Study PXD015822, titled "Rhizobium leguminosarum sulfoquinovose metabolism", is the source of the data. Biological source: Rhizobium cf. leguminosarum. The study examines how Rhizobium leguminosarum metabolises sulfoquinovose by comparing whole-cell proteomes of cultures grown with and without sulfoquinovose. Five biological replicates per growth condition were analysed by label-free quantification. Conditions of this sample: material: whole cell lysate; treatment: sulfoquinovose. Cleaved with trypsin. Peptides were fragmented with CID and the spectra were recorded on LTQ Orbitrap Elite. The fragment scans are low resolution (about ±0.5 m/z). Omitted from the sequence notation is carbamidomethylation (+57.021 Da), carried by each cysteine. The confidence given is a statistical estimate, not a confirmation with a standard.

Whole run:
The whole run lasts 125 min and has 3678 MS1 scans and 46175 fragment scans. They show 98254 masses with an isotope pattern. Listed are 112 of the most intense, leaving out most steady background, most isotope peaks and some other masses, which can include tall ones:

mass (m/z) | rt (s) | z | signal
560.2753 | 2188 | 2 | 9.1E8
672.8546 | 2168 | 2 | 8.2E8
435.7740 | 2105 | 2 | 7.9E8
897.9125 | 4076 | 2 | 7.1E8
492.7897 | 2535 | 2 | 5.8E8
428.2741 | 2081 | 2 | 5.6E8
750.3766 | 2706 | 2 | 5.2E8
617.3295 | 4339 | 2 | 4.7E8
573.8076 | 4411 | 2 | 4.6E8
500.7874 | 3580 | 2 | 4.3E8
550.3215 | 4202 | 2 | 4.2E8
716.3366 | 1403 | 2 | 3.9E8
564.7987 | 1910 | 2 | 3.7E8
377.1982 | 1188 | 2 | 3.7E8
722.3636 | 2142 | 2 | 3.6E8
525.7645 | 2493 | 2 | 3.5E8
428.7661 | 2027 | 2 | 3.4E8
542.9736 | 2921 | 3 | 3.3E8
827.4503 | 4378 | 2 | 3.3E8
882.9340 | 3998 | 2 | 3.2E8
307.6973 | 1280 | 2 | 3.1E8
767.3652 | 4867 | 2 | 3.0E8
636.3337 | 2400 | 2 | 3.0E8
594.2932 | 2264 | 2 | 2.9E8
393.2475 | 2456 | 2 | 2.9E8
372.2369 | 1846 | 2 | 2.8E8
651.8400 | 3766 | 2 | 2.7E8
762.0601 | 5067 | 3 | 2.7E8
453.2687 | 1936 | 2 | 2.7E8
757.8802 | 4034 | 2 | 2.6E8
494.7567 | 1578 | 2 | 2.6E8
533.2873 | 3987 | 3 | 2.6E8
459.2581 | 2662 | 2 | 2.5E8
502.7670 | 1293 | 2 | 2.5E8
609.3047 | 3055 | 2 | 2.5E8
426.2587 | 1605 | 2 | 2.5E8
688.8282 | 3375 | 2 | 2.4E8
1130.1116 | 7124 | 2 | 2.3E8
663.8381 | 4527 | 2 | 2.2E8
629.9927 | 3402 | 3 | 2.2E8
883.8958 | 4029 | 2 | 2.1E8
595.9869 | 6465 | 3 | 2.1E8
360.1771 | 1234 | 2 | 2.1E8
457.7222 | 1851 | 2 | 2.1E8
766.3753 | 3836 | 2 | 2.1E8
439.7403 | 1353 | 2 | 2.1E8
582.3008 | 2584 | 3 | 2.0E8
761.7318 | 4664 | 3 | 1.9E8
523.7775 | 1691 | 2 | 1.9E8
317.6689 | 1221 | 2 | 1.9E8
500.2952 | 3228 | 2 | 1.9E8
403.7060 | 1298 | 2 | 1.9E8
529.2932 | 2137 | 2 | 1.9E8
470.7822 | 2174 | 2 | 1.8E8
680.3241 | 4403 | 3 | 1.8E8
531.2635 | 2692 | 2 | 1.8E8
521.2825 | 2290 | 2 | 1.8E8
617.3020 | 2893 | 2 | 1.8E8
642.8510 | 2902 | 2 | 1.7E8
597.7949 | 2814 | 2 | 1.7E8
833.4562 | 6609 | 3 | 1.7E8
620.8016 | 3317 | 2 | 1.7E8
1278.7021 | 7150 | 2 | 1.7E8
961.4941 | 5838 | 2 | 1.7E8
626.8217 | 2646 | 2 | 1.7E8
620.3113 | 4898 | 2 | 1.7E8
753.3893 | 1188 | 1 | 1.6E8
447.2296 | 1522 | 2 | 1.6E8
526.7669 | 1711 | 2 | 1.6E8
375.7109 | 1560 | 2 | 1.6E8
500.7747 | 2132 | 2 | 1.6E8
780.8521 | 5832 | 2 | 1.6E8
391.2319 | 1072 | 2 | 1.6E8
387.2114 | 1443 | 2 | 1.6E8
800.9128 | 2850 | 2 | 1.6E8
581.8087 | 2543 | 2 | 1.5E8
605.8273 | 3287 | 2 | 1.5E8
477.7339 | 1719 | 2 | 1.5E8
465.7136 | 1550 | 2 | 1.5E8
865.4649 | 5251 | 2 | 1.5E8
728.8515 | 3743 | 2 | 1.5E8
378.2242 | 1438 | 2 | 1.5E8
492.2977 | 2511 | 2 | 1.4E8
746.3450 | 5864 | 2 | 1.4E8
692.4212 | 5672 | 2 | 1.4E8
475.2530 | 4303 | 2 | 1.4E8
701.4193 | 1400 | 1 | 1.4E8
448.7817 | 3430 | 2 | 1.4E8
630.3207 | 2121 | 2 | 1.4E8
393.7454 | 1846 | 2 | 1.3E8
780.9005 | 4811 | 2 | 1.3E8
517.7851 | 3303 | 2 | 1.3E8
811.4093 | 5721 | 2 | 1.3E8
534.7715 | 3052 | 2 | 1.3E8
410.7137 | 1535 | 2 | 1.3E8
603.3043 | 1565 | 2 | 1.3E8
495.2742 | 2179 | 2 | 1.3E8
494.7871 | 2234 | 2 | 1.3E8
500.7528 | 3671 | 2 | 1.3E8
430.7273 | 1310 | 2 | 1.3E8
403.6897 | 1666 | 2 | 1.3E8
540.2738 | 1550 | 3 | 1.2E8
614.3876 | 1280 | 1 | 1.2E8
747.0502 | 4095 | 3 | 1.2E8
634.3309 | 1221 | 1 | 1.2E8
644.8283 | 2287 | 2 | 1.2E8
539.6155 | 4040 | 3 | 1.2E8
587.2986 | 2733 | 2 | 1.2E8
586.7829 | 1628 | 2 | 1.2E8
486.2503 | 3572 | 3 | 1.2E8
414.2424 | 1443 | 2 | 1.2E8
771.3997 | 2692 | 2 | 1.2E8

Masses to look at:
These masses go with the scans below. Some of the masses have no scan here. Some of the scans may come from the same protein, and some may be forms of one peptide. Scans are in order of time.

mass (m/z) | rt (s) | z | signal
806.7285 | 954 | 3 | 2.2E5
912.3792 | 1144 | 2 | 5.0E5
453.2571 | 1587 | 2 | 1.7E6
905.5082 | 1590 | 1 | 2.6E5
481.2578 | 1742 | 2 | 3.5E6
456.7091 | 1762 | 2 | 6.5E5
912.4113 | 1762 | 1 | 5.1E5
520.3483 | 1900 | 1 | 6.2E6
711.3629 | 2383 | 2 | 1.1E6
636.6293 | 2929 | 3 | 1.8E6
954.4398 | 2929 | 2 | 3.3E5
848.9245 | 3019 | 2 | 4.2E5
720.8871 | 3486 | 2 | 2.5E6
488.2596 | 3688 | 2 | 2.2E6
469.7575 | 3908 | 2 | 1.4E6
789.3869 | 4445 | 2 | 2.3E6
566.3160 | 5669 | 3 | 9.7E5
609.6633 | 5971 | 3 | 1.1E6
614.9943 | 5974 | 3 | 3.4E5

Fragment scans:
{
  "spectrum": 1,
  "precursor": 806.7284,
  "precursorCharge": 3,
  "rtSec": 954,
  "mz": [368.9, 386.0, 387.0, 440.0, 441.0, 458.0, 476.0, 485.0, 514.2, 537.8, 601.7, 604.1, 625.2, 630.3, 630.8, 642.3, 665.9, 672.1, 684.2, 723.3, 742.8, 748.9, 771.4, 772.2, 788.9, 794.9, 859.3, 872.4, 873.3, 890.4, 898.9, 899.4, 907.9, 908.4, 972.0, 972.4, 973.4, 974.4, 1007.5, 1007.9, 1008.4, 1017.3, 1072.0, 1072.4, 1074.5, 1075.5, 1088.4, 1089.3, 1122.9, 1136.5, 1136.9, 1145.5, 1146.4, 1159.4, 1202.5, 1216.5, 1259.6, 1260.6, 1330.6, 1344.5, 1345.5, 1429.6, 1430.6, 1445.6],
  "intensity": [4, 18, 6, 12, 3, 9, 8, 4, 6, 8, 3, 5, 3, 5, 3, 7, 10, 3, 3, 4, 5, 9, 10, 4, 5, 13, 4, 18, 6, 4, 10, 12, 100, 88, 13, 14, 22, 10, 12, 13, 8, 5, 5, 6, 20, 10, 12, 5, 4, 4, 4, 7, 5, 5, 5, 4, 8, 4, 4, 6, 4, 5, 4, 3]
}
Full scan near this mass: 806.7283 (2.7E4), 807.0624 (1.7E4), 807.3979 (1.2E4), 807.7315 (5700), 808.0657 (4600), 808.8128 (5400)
Proposed sequence: SSTEAKPGSQDAGGATTTEQKPAAK, confident, 99%
Protein: DUF1236 domain-containing protein (A4U53_34735, A0A179B9Z3, Rhizobium leguminosarum)
Ions assigned: 514.2 = y5 | 642.3 = y6 | 771.4 = y7 | 872.4 = y8 | 1074.5 = y10 | 537.8 = y10^2 | 1145.5 = y11 | 1202.5 = y12 | 601.7 = y12^2 | 1259.6 = y13 | 630.3 = y13^2 | 1330.6 = y14 | 665.9 = y14^2 | 859.3 = y18^2 | 907.9 = y19^2 | 972.4 = y20^2 | 1007.5 = y21^2 | 1072.0 = y22^2 | 748.9 = y23^3 | 476.0 = b5 | 604.1 = b6 | 1088.4 = b11 | 1159.4 = b12 | 1216.5 = b13 | 1344.5 = b15 | 1136.5 = b24^2 | 898.9 = y19-H2O^2 | 458.0 = b5-H2O | 684.2 = b7-NH3 | 386.0 = y4 or y7^2 | 973.4 = y9 or b10 | 772.2 = y7+i | 873.3 = y8+i | 1075.5 = y10+i | 1089.3 = b11+i | 1146.4 = y11+i | 1260.6 = y13+i | 1345.5 = b15+i

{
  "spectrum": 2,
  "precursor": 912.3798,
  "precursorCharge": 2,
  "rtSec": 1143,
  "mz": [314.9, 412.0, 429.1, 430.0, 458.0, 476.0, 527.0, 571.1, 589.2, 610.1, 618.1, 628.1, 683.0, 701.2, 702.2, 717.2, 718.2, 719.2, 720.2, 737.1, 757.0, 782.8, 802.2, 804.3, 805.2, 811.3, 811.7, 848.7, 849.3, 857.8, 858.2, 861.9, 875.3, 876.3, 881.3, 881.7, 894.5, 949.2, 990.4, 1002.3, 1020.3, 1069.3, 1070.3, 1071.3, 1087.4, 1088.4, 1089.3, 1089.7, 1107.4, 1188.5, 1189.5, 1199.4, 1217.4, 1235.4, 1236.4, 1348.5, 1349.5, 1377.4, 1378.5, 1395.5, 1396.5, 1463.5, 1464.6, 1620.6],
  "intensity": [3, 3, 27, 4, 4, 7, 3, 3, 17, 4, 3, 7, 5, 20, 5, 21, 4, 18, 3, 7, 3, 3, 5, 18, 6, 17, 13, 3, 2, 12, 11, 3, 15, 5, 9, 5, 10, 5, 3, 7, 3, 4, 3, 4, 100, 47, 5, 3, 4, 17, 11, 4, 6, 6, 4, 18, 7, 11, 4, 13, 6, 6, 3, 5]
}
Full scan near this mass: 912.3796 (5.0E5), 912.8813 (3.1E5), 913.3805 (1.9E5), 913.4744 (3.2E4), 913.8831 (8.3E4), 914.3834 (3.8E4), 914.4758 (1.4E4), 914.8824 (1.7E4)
Proposed sequence: TTGTDCTPDASGACPQGK, confident, 99%
Protein: DUF1236 domain-containing protein (A4U53_34735, A0A179B9Z3, Rhizobium leguminosarum)
Ions assigned: 429.1 = y4 | 589.2 = y5 | 717.2 = y7 | 804.3 = y8 | 875.3 = y9 | 990.4 = y10 | 1087.4 = y11 | 1188.5 = y12 | 1348.5 = y13 | 1463.5 = y14 | 782.8 = y15^2 | 811.3 = y16^2 | 861.9 = y17^2 | 476.0 = b5 | 737.1 = b7 | 949.2 = b9 | 1020.3 = b10 | 1107.4 = b11 | 1235.4 = b13 | 1395.5 = b14 | 1620.6 = b16 | 571.1 = y5-H2O | 858.2 = y9-NH3 | 1069.3 = y11-H2O | 618.1 = b6-H2O | 719.2 = b7-H2O | 1002.3 = b10-H2O | 1217.4 = b13-H2O | 1377.4 = b14-H2O | 430.0 = y4+i | 718.2 = y7+i | 805.2 = y8+i | 876.3 = y9+i | 1088.4 = y11+i | 1189.5 = y12+i | 1236.4 = b13+i | 1349.5 = y13+i | 1378.5 = b14-H2O+i | 1396.5 = b14+i | 1464.6 = y14+i

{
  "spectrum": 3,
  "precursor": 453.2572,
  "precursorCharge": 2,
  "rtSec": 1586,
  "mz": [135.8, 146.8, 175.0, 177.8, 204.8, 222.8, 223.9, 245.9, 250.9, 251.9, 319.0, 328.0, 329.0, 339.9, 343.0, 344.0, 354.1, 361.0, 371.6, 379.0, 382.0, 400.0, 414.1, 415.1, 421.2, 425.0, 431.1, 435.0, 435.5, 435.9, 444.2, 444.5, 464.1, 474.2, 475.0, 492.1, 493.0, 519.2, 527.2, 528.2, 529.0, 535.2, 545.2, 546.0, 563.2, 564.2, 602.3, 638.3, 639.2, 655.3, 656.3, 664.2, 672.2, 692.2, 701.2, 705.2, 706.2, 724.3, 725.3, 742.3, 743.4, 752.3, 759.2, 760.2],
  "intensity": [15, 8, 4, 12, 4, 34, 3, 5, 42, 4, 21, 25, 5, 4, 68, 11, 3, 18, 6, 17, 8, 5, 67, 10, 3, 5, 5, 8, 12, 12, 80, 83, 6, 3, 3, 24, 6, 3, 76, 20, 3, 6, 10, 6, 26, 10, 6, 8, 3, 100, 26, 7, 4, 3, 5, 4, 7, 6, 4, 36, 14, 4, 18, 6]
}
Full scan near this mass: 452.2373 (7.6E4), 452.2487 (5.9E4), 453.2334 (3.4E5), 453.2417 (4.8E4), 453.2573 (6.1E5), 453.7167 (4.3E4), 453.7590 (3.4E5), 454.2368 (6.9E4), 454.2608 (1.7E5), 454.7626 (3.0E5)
Proposed sequence: YSQLAPVK, confident, 99%
Protein: Fumarate hydratase class I (A4U53_07600, A0A179BBY6, Rhizobium leguminosarum)
Ions assigned: 343.0 = y3 | 414.1 = y4 | 527.2 = y5 | 655.3 = y6 | 328.0 = y6^2 | 742.3 = y7 | 371.6 = y7^2 | 250.9 = b2 | 379.0 = b3 | 492.1 = b4 | 563.2 = b5 | 759.2 = b7 | 638.3 = y6-NH3 | 724.3 = y7-H2O | 361.0 = b3-H2O | 474.2 = b4-H2O | 545.2 = b5-H2O | 222.8 = a2 | 464.1 = a4 | 535.2 = a5 | 444.5 = p-H2O^2 | 415.1 = y4+i | 493.0 = b4+i | 528.2 = y5+i | 564.2 = b5+i | 639.2 = y6-NH3+i | 656.3 = y6+i | 743.4 = y7+i | 760.2 = b7+i

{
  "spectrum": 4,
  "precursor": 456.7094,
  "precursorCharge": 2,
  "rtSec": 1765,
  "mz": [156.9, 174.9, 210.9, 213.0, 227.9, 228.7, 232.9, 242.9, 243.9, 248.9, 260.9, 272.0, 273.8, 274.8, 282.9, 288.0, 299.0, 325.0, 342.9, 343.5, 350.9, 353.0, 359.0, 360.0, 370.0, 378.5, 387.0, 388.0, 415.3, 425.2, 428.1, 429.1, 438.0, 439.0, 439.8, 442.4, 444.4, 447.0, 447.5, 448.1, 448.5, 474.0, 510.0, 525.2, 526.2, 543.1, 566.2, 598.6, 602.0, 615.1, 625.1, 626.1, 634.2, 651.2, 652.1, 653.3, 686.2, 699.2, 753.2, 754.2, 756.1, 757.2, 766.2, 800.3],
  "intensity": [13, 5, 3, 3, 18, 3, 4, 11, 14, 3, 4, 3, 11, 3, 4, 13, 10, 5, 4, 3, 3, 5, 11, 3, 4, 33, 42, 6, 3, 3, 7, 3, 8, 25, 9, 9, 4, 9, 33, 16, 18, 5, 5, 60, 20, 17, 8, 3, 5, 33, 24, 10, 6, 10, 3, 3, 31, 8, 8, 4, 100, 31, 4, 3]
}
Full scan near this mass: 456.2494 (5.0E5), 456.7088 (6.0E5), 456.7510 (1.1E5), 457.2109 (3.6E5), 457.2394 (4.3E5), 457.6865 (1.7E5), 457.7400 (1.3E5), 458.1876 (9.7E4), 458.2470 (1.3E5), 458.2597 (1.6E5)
Proposed sequence: GVMDAYEK, confident, 98%
Protein: Fumarate hydratase class I (A4U53_07600, A0A179BBY6, Rhizobium leguminosarum)
Ions assigned: 439.0 = y3 | 510.0 = y4 | 625.1 = y5 | 756.1 = y6 | 378.5 = y6^2 | 428.1 = y7^2 | 156.9 = b2 | 288.0 = b3 | 474.0 = b5 | 766.2 = b7 | 447.5 = p-H2O^2 | 439.8 = y3+i | 626.1 = y5+i | 757.2 = y6+i

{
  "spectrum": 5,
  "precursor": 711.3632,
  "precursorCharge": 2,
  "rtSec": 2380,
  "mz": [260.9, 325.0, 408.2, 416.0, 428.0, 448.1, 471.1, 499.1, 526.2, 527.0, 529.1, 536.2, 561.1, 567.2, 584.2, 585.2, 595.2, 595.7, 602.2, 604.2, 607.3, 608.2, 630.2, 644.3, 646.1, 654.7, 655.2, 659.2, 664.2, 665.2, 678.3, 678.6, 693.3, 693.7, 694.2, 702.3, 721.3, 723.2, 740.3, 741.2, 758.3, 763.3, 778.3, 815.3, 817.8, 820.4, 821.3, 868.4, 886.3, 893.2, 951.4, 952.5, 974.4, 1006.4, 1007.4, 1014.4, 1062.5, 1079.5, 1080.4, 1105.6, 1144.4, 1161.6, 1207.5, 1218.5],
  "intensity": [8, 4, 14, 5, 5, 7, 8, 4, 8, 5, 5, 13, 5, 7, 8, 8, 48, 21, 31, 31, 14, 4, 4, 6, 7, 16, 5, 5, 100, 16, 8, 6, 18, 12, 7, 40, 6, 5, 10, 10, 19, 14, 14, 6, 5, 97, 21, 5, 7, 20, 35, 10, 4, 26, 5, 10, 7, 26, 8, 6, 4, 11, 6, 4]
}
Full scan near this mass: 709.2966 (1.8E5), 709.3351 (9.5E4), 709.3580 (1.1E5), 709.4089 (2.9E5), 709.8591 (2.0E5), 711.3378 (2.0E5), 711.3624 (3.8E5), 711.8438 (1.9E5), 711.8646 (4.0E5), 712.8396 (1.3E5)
Proposed sequence: LTQQMGVGAQFGGK, confident, 99%
Protein: Fumarate hydratase class I (A4U53_07600, A0A179BBY6, Rhizobium leguminosarum)
Ions assigned: 408.2 = y4 | 536.2 = y5 | 607.3 = y6 | 664.2 = y7 | 763.3 = y8 | 820.4 = y9 | 951.4 = y10 | 1079.5 = y11 | 1207.5 = y12 | 604.2 = y12^2 | 654.7 = y13^2 | 471.1 = b4 | 602.2 = b5 | 659.2 = b6 | 758.3 = b7 | 815.3 = b8 | 886.3 = b9 | 1014.4 = b10 | 1161.6 = b11 | 1218.5 = b12 | 1062.5 = y11-NH3 | 584.2 = b5-H2O | 740.3 = b7-H2O | 868.4 = b9-H2O | 1144.4 = b11-NH3 | 702.3 = p-H2O^2 | 608.2 = y6+i | 665.2 = y7+i | 821.3 = y9+i | 952.5 = y10+i | 1080.4 = y11+i

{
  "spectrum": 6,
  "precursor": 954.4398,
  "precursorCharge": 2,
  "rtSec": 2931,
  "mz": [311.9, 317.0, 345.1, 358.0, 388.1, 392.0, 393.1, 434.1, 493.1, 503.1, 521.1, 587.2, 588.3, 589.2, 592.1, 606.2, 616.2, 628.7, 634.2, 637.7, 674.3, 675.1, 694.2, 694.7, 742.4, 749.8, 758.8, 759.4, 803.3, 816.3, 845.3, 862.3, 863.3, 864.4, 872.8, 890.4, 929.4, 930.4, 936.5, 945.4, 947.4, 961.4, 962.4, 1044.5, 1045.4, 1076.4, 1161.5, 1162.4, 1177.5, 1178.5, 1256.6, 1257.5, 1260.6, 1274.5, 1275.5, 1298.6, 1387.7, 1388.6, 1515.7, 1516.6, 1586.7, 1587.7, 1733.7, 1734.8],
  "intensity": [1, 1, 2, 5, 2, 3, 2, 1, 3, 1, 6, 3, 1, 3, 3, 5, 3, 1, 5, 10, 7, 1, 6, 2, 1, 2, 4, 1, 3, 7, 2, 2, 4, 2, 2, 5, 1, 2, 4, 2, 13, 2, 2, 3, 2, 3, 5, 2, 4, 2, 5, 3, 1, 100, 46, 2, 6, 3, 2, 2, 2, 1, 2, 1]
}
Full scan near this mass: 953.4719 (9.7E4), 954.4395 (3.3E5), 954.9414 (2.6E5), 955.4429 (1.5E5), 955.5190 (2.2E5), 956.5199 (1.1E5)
Proposed sequence: YLDELPTEGSESGHAFR, confident, 99%
Protein: Fumarate hydratase class I (A4U53_07600, A0A179BBY6, Rhizobium leguminosarum)
Ions assigned: 587.2 = y5 | 674.3 = y6 | 803.3 = y7 | 890.4 = y8 | 947.4 = y9 | 1076.4 = y10 | 1177.5 = y11 | 589.2 = y11^2 | 1274.5 = y12 | 637.7 = y12^2 | 1387.7 = y13 | 694.2 = y13^2 | 758.8 = y14^2 | 816.3 = y15^2 | 392.0 = b3 | 521.1 = b4 | 634.2 = b5 | 961.4 = b8 | 1586.7 = b15 | 1733.7 = b16 | 1256.6 = y12-H2O | 616.2 = b5-H2O | 493.1 = a4 | 606.2 = a5 | 675.1 = y6+i | 1178.5 = y11+i | 1275.5 = y12+i | 1388.6 = y13+i | 1587.7 = b15+i | 1734.8 = b16+i

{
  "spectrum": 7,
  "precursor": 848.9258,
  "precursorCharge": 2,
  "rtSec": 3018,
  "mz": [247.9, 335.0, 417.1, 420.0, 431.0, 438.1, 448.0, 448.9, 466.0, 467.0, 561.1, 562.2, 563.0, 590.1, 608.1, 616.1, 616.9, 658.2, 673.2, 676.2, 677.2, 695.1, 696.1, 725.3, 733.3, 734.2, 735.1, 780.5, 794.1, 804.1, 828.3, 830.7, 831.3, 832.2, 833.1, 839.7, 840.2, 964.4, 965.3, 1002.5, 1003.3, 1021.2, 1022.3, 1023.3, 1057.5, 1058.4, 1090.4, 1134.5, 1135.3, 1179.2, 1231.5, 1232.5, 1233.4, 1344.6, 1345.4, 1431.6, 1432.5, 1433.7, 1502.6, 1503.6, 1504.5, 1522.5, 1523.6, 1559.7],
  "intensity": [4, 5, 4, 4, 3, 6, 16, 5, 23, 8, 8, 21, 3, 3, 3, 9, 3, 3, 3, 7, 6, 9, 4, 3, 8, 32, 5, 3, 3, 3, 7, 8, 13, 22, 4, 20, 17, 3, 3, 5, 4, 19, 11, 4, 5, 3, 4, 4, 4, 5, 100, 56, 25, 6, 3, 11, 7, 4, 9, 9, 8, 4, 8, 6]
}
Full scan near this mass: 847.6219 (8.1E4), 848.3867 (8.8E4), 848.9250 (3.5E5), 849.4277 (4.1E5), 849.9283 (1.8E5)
Proposed sequence: HGASLPIGLGVSCSADR, possible, 50% or HGASLPIGIGVSCSADR, possible, 50%
Protein: Fumarate hydratase class I (A4U53_07600, A0A179BBY6, Rhizobium leguminosarum)
Ions assigned, taking the likeliest candidate: 608.1 = y5 | 695.1 = y6 | 794.1 = y7 | 964.4 = y9 | 1021.2 = y10 | 1134.5 = y11 | 1231.5 = y12 | 1344.6 = y13 | 1431.6 = y14 | 1502.6 = y15 | 1559.7 = y16 | 780.5 = y16^2 | 466.0 = b5 | 676.2 = b7 | 733.3 = b8 | 1002.5 = b11 | 1522.5 = b16 | 431.0 = y4-NH3 | 590.1 = y5-H2O | 247.9 = b3-H2O | 335.0 = b4-H2O | 658.2 = b7-H2O | 828.3 = b9-H2O | 438.1 = a5 | 448.0 = y4 or b5-H2O | 616.1 = y12^2 or b13-H2O^2 | 839.7 = p-H2O^2 | 467.0 = b5+i | 696.1 = y6+i | 1022.3 = y10+i | 1232.5 = y12+i | 1432.5 = y14+i | 1503.6 = y15+i

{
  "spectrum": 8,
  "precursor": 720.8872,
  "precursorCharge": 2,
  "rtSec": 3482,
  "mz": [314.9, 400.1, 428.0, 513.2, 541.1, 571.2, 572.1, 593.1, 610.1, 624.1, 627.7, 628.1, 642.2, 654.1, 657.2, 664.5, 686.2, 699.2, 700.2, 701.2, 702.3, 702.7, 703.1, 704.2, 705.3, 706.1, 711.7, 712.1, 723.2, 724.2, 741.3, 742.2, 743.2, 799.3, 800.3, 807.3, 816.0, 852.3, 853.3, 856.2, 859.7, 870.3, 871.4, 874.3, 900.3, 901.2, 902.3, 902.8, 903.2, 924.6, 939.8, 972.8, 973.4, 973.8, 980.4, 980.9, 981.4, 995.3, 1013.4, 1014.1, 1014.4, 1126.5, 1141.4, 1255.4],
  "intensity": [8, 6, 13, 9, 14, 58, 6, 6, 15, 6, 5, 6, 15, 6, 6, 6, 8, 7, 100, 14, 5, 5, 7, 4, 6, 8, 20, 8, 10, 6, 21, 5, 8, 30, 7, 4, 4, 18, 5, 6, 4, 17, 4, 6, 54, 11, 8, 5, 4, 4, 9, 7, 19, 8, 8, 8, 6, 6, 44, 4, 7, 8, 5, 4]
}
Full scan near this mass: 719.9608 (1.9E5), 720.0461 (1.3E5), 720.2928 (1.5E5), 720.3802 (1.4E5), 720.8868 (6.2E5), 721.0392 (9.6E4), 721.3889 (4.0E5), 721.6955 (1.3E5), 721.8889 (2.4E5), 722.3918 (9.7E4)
Proposed sequence: GQEILTVEPEGIR, confident, 99%
Protein: Fumarate hydratase class I (A4U53_07600, A0A179BBY6, Rhizobium leguminosarum)
Ions assigned: 571.2 = y5 | 700.2 = y6 | 799.3 = y7 | 900.3 = y8 | 1013.4 = y9 | 1126.5 = y10 | 1255.4 = y11 | 314.9 = b3 | 428.0 = b4 | 541.1 = b5 | 642.2 = b6 | 741.3 = b7 | 870.3 = b8 | 995.3 = y9-H2O | 624.1 = b6-H2O | 723.2 = b7-H2O | 852.3 = b8-H2O | 513.2 = a5 | 711.7 = p-H2O^2 | 572.1 = y5+i | 701.2 = y6+i | 742.2 = b7+i | 800.3 = y7+i | 871.4 = b8+i | 901.2 = y8+i

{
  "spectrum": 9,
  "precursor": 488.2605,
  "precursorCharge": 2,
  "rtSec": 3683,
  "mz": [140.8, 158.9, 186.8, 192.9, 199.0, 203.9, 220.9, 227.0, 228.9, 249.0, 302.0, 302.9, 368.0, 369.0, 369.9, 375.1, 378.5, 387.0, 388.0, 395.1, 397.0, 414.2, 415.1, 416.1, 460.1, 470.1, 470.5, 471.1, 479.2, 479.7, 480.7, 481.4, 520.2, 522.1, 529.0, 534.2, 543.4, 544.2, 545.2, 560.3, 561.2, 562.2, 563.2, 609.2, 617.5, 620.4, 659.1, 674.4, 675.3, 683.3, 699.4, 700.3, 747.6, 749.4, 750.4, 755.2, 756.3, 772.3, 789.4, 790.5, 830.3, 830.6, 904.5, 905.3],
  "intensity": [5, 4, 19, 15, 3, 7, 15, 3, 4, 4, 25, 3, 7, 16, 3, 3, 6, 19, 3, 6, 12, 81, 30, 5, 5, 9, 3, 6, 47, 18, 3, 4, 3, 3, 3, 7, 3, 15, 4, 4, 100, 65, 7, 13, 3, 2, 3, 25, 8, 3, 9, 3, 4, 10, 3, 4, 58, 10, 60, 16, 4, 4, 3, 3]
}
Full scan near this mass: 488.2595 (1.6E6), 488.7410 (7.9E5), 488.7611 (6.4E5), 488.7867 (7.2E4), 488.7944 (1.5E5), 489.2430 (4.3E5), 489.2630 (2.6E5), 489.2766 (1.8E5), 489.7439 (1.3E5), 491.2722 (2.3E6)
Proposed sequence: ADDLFPLGK, confident, 99%
Protein: Fumarate hydratase class I (A4U53_07600, A0A179BBY6, Rhizobium leguminosarum)
Ions assigned: 203.9 = y2 | 414.2 = y4 | 561.2 = y5 | 674.4 = y6 | 789.4 = y7 | 904.5 = y8 | 186.8 = b2 | 302.0 = b3 | 659.1 = b6 | 772.3 = b7 | 397.0 = b4-H2O | 544.2 = b5-H2O | 158.9 = a2 | 534.2 = a5 | 479.2 = p-H2O^2 | 545.2 = b5-H2O+i | 675.3 = y6+i | 790.5 = y7+i | 905.3 = y8+i

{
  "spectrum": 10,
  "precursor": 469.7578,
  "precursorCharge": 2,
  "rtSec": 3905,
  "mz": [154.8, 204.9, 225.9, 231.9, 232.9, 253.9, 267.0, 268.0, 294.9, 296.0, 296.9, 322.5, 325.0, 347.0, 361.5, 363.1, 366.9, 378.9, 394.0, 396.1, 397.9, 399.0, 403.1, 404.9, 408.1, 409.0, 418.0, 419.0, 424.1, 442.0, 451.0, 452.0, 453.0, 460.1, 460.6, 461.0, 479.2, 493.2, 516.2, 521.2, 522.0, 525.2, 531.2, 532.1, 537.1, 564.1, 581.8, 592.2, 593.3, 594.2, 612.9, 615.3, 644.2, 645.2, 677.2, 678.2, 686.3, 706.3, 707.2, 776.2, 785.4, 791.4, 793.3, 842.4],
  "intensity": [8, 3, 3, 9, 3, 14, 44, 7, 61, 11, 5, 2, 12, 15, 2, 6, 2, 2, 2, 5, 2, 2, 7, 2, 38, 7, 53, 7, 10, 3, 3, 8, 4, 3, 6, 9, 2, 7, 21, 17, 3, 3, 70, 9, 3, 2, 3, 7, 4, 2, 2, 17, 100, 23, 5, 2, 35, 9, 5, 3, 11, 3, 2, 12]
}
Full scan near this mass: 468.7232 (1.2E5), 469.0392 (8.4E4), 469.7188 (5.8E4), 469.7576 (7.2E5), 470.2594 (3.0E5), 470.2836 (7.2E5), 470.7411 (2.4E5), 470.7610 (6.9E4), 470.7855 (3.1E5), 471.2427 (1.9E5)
Proposed sequence: FFILADGR, probable, 95% or FFLLADGR, unlikely, 5%
Protein: DUF1236 domain-containing protein (A4U53_34735, A0A179B9Z3, Rhizobium leguminosarum)
Ions assigned, taking the likeliest candidate: 231.9 = y2 | 347.0 = y3 | 418.0 = y4 | 531.2 = y5 | 644.2 = y6 | 791.4 = y7 | 396.1 = y7^2 | 294.9 = b2 | 408.1 = b3 | 521.2 = b4 | 592.2 = b5 | 707.2 = b6 | 267.0 = a2 | 493.2 = a4 | 460.6 = p-H2O^2 | 409.0 = b3+i | 419.0 = y4+i | 522.0 = b4+i | 532.1 = y5+i | 593.3 = b5+i | 645.2 = y6+i

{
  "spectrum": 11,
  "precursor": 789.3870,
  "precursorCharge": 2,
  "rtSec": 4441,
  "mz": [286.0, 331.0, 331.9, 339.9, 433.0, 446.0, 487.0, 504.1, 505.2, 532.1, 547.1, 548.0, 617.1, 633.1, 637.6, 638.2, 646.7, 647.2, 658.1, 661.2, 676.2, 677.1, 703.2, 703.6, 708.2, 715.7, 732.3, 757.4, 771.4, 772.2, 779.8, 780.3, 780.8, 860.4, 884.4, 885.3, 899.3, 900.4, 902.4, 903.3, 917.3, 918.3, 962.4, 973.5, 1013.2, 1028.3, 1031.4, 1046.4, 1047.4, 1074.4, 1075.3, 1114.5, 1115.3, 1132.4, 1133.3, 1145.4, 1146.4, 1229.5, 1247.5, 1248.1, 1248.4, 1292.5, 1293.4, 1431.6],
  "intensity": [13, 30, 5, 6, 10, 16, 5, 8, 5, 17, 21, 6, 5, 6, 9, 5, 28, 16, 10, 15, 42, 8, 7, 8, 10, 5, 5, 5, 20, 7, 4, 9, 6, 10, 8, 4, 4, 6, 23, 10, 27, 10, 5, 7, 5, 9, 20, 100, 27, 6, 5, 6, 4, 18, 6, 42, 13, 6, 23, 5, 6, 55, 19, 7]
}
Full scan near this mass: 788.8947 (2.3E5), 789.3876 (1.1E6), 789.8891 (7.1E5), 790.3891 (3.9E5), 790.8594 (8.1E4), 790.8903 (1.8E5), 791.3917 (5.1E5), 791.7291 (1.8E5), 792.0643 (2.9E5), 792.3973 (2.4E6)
Proposed sequence: DGIFVEQLETDPSK, confident, 99%
Protein: Fumarate hydratase class I (A4U53_07600, A0A179BBY6, Rhizobium leguminosarum)
Ions assigned: 331.0 = y3 | 446.0 = y4 | 547.1 = y5 | 676.2 = y6 | 917.3 = y8 | 1046.4 = y9 | 1145.4 = y10 | 1292.5 = y11 | 646.7 = y11^2 | 703.2 = y12^2 | 286.0 = b3 | 433.0 = b4 | 532.1 = b5 | 661.2 = b6 | 902.4 = b8 | 1031.4 = b9 | 1132.4 = b10 | 1247.5 = b11 | 1431.6 = b13 | 658.1 = y6-H2O | 899.3 = y8-H2O | 900.4 = y8-NH3 | 1028.3 = y9-H2O | 1114.5 = b10-H2O | 1229.5 = b11-H2O | 504.1 = a5 | 633.1 = a6 | 780.3 = p-H2O^2 | 548.0 = y5+i | 677.1 = y6+i | 903.3 = b8+i | 918.3 = y8+i | 1047.4 = y9+i | 1133.3 = b10+i | 1146.4 = y10+i | 1293.4 = y11+i

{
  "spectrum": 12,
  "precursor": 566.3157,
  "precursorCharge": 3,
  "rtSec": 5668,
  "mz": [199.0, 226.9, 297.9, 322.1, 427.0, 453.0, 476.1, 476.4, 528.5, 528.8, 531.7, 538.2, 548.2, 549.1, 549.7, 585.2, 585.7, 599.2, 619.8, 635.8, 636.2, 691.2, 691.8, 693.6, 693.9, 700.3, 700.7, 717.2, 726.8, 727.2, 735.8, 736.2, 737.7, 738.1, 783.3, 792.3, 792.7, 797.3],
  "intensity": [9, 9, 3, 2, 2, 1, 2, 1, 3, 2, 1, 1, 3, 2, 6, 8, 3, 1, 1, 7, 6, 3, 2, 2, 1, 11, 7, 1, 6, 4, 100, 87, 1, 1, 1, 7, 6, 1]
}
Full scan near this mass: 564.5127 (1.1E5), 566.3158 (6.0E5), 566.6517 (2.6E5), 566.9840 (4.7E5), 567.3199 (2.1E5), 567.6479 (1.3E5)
Proposed sequence: LLAETAFADINHLLR, confident, 99%
Protein: Fumarate hydratase class I (A4U53_07600, A0A179BBY6, Rhizobium leguminosarum)
Ions assigned: 549.7 = y9^2 | 585.2 = y10^2 | 635.8 = y11^2 | 700.3 = y12^2 | 735.8 = y13^2 | 792.3 = y14^2 | 226.9 = b2 | 297.9 = b3 | 691.2 = y12-H2O^2 | 726.8 = y13-H2O^2 | 199.0 = a2

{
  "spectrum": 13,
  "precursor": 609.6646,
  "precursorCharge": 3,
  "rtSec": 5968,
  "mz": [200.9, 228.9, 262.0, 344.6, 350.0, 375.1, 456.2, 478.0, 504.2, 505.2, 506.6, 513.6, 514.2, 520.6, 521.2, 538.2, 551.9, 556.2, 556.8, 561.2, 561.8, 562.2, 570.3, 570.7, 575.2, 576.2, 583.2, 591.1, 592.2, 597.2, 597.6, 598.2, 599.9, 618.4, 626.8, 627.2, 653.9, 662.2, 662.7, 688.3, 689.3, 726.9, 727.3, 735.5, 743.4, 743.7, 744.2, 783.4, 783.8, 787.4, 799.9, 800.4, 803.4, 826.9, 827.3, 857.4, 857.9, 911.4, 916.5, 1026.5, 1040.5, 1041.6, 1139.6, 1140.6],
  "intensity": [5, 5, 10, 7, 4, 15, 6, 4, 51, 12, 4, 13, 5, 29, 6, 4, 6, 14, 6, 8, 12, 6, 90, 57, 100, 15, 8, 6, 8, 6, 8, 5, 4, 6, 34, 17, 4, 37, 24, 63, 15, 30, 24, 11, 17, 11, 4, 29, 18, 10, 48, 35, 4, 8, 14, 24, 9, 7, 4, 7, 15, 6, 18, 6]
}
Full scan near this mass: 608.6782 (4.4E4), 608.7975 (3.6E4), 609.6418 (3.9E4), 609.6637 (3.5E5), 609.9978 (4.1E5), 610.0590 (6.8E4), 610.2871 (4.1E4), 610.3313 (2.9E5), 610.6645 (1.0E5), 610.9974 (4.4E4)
Proposed sequence: IDLNRPMAEVLAELSR, confident, 99%
Protein: Fumarate hydratase class I (A4U53_07600, A0A179BBY6, Rhizobium leguminosarum)
Ions assigned: 262.0 = y2 | 375.1 = y3 | 504.2 = y4 | 575.2 = y5 | 688.3 = y6 | 344.6 = y6^2 | 787.4 = y7 | 916.5 = y8 | 743.4 = y13^2 | 799.9 = y14^2 | 857.4 = y15^2 | 228.9 = b2 | 911.4 = b8 | 1040.5 = b9 | 520.6 = b9^2 | 1139.6 = b10 | 570.3 = b10^2 | 626.8 = b11^2 | 662.2 = b12^2 | 726.9 = b13^2 | 783.4 = b14^2 | 827.3 = b15^2 | 561.2 = b10-H2O^2 | 200.9 = a2 | 505.2 = y4+i | 576.2 = y5+i | 689.3 = y6+i | 1041.6 = b9+i | 1140.6 = b10+i

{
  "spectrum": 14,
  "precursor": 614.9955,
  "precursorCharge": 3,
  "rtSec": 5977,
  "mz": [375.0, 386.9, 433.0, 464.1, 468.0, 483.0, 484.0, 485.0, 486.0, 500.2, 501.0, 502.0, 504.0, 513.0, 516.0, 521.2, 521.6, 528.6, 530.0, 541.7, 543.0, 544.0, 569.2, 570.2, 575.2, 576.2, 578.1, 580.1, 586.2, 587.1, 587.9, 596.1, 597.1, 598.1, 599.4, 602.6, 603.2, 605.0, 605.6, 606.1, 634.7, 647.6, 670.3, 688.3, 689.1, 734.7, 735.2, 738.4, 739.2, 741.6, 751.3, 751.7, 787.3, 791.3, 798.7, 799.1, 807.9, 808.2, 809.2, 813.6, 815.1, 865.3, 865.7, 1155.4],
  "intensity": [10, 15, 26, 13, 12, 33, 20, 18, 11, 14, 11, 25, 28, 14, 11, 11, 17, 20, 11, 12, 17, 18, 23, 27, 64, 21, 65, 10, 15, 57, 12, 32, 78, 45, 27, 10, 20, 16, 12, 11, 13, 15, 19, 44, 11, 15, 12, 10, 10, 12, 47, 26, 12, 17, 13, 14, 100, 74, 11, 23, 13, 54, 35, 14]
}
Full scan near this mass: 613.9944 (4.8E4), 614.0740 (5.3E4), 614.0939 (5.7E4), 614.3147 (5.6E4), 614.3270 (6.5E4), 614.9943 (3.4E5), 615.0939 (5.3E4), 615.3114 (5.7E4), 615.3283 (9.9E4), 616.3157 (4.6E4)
Against scan 13, the neutral mass is about 15.99 Da heavier. Recurring here: that scan's y3, y4, y5, y6 and y7. Moved by the same mass, divided by the ion's charge: scan 13's b9^2 to 528.6, b10 to 1155.4, b10^2 to 578.1, b11^2 to 634.7, b13^2 to 734.7.
Proposed sequence: IDLNRPM(+15.99)AEVLAELSR, possible, 60% or IDLNRPMTDVLAELSR, unlikely, 35%
Protein: Fumarate hydratase class I (A4U53_07600, A0A179BBY6, Rhizobium leguminosarum), if the peptide is right
Ions assigned, taking the likeliest candidate: 375.0 = y3 | 504.0 = y4 | 575.2 = y5 | 688.3 = y6 | 787.3 = y7 | 751.3 = y13^2 | 807.9 = y14^2 | 865.3 = y15^2 | 464.1 = b8^2 | 528.6 = b9^2 | 1155.4 = b10 | 578.1 = b10^2 | 634.7 = b11^2 | 734.7 = b13^2 | 791.3 = b14^2 | 670.3 = b12^2 or y6-H2O | 576.2 = y5+i | 689.1 = y6+i

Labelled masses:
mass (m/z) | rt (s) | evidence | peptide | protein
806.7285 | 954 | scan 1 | SSTEAKPGSQDAGGATTTEQKPAAK | DUF1236 domain-containing protein (A0A179B9Z3)
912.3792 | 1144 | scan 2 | TTGTDCTPDASGACPQGK | DUF1236 domain-containing protein (A0A179B9Z3)
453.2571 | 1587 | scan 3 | YSQLAPVK | Fumarate hydratase class I (A0A179BBY6)
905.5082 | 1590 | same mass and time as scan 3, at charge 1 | YSQLAPVK | Fumarate hydratase class I (A0A179BBY6)
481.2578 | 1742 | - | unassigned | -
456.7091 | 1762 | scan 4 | GVMDAYEK | Fumarate hydratase class I (A0A179BBY6)
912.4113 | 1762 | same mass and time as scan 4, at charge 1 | GVMDAYEK | Fumarate hydratase class I (A0A179BBY6)
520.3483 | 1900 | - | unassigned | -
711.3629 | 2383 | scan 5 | LTQQMGVGAQFGGK | Fumarate hydratase class I (A0A179BBY6)
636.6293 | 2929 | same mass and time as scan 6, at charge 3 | YLDELPTEGSESGHAFR | Fumarate hydratase class I (A0A179BBY6)
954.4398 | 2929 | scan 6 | YLDELPTEGSESGHAFR | Fumarate hydratase class I (A0A179BBY6)
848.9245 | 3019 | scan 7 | HGASLPIGLGVSCSADR (I or L uncertain) | Fumarate hydratase class I (A0A179BBY6)
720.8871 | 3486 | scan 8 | GQEILTVEPEGIR | Fumarate hydratase class I (A0A179BBY6)
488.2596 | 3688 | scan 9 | ADDLFPLGK | Fumarate hydratase class I (A0A179BBY6)
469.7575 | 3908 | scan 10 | FFILADGR | DUF1236 domain-containing protein (A0A179B9Z3)
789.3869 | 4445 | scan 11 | DGIFVEQLETDPSK | Fumarate hydratase class I (A0A179BBY6)
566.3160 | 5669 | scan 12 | LLAETAFADINHLLR | Fumarate hydratase class I (A0A179BBY6)
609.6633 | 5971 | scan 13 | IDLNRPMAEVLAELSR | Fumarate hydratase class I (A0A179BBY6)
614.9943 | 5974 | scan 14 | IDLNRPM(+15.99)AEVLAELSR (uncertain) | Fumarate hydratase class I (A0A179BBY6), if the peptide is right

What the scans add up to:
- Scans 1, 2 and 10: 3 peptides of DUF1236 domain-containing protein (A4U53_34735, A0A179B9Z3, Rhizobium leguminosarum). These scans cover residues 55-72, 108-132 and 268-275 of its 292 residues.
- Scans 3, 4, 5, 6, 7, 8, 9, 11, 12 and 13: 10 peptides of Fumarate hydratase class I (A4U53_07600, A0A179BBY6, Rhizobium leguminosarum). These scans cover residues 2-10, 30-57, 128-135, 140-147, 246-262, 273-286, 300-316, 325-338 and 355-370 of its 535 residues. Scan 14 may belong here too.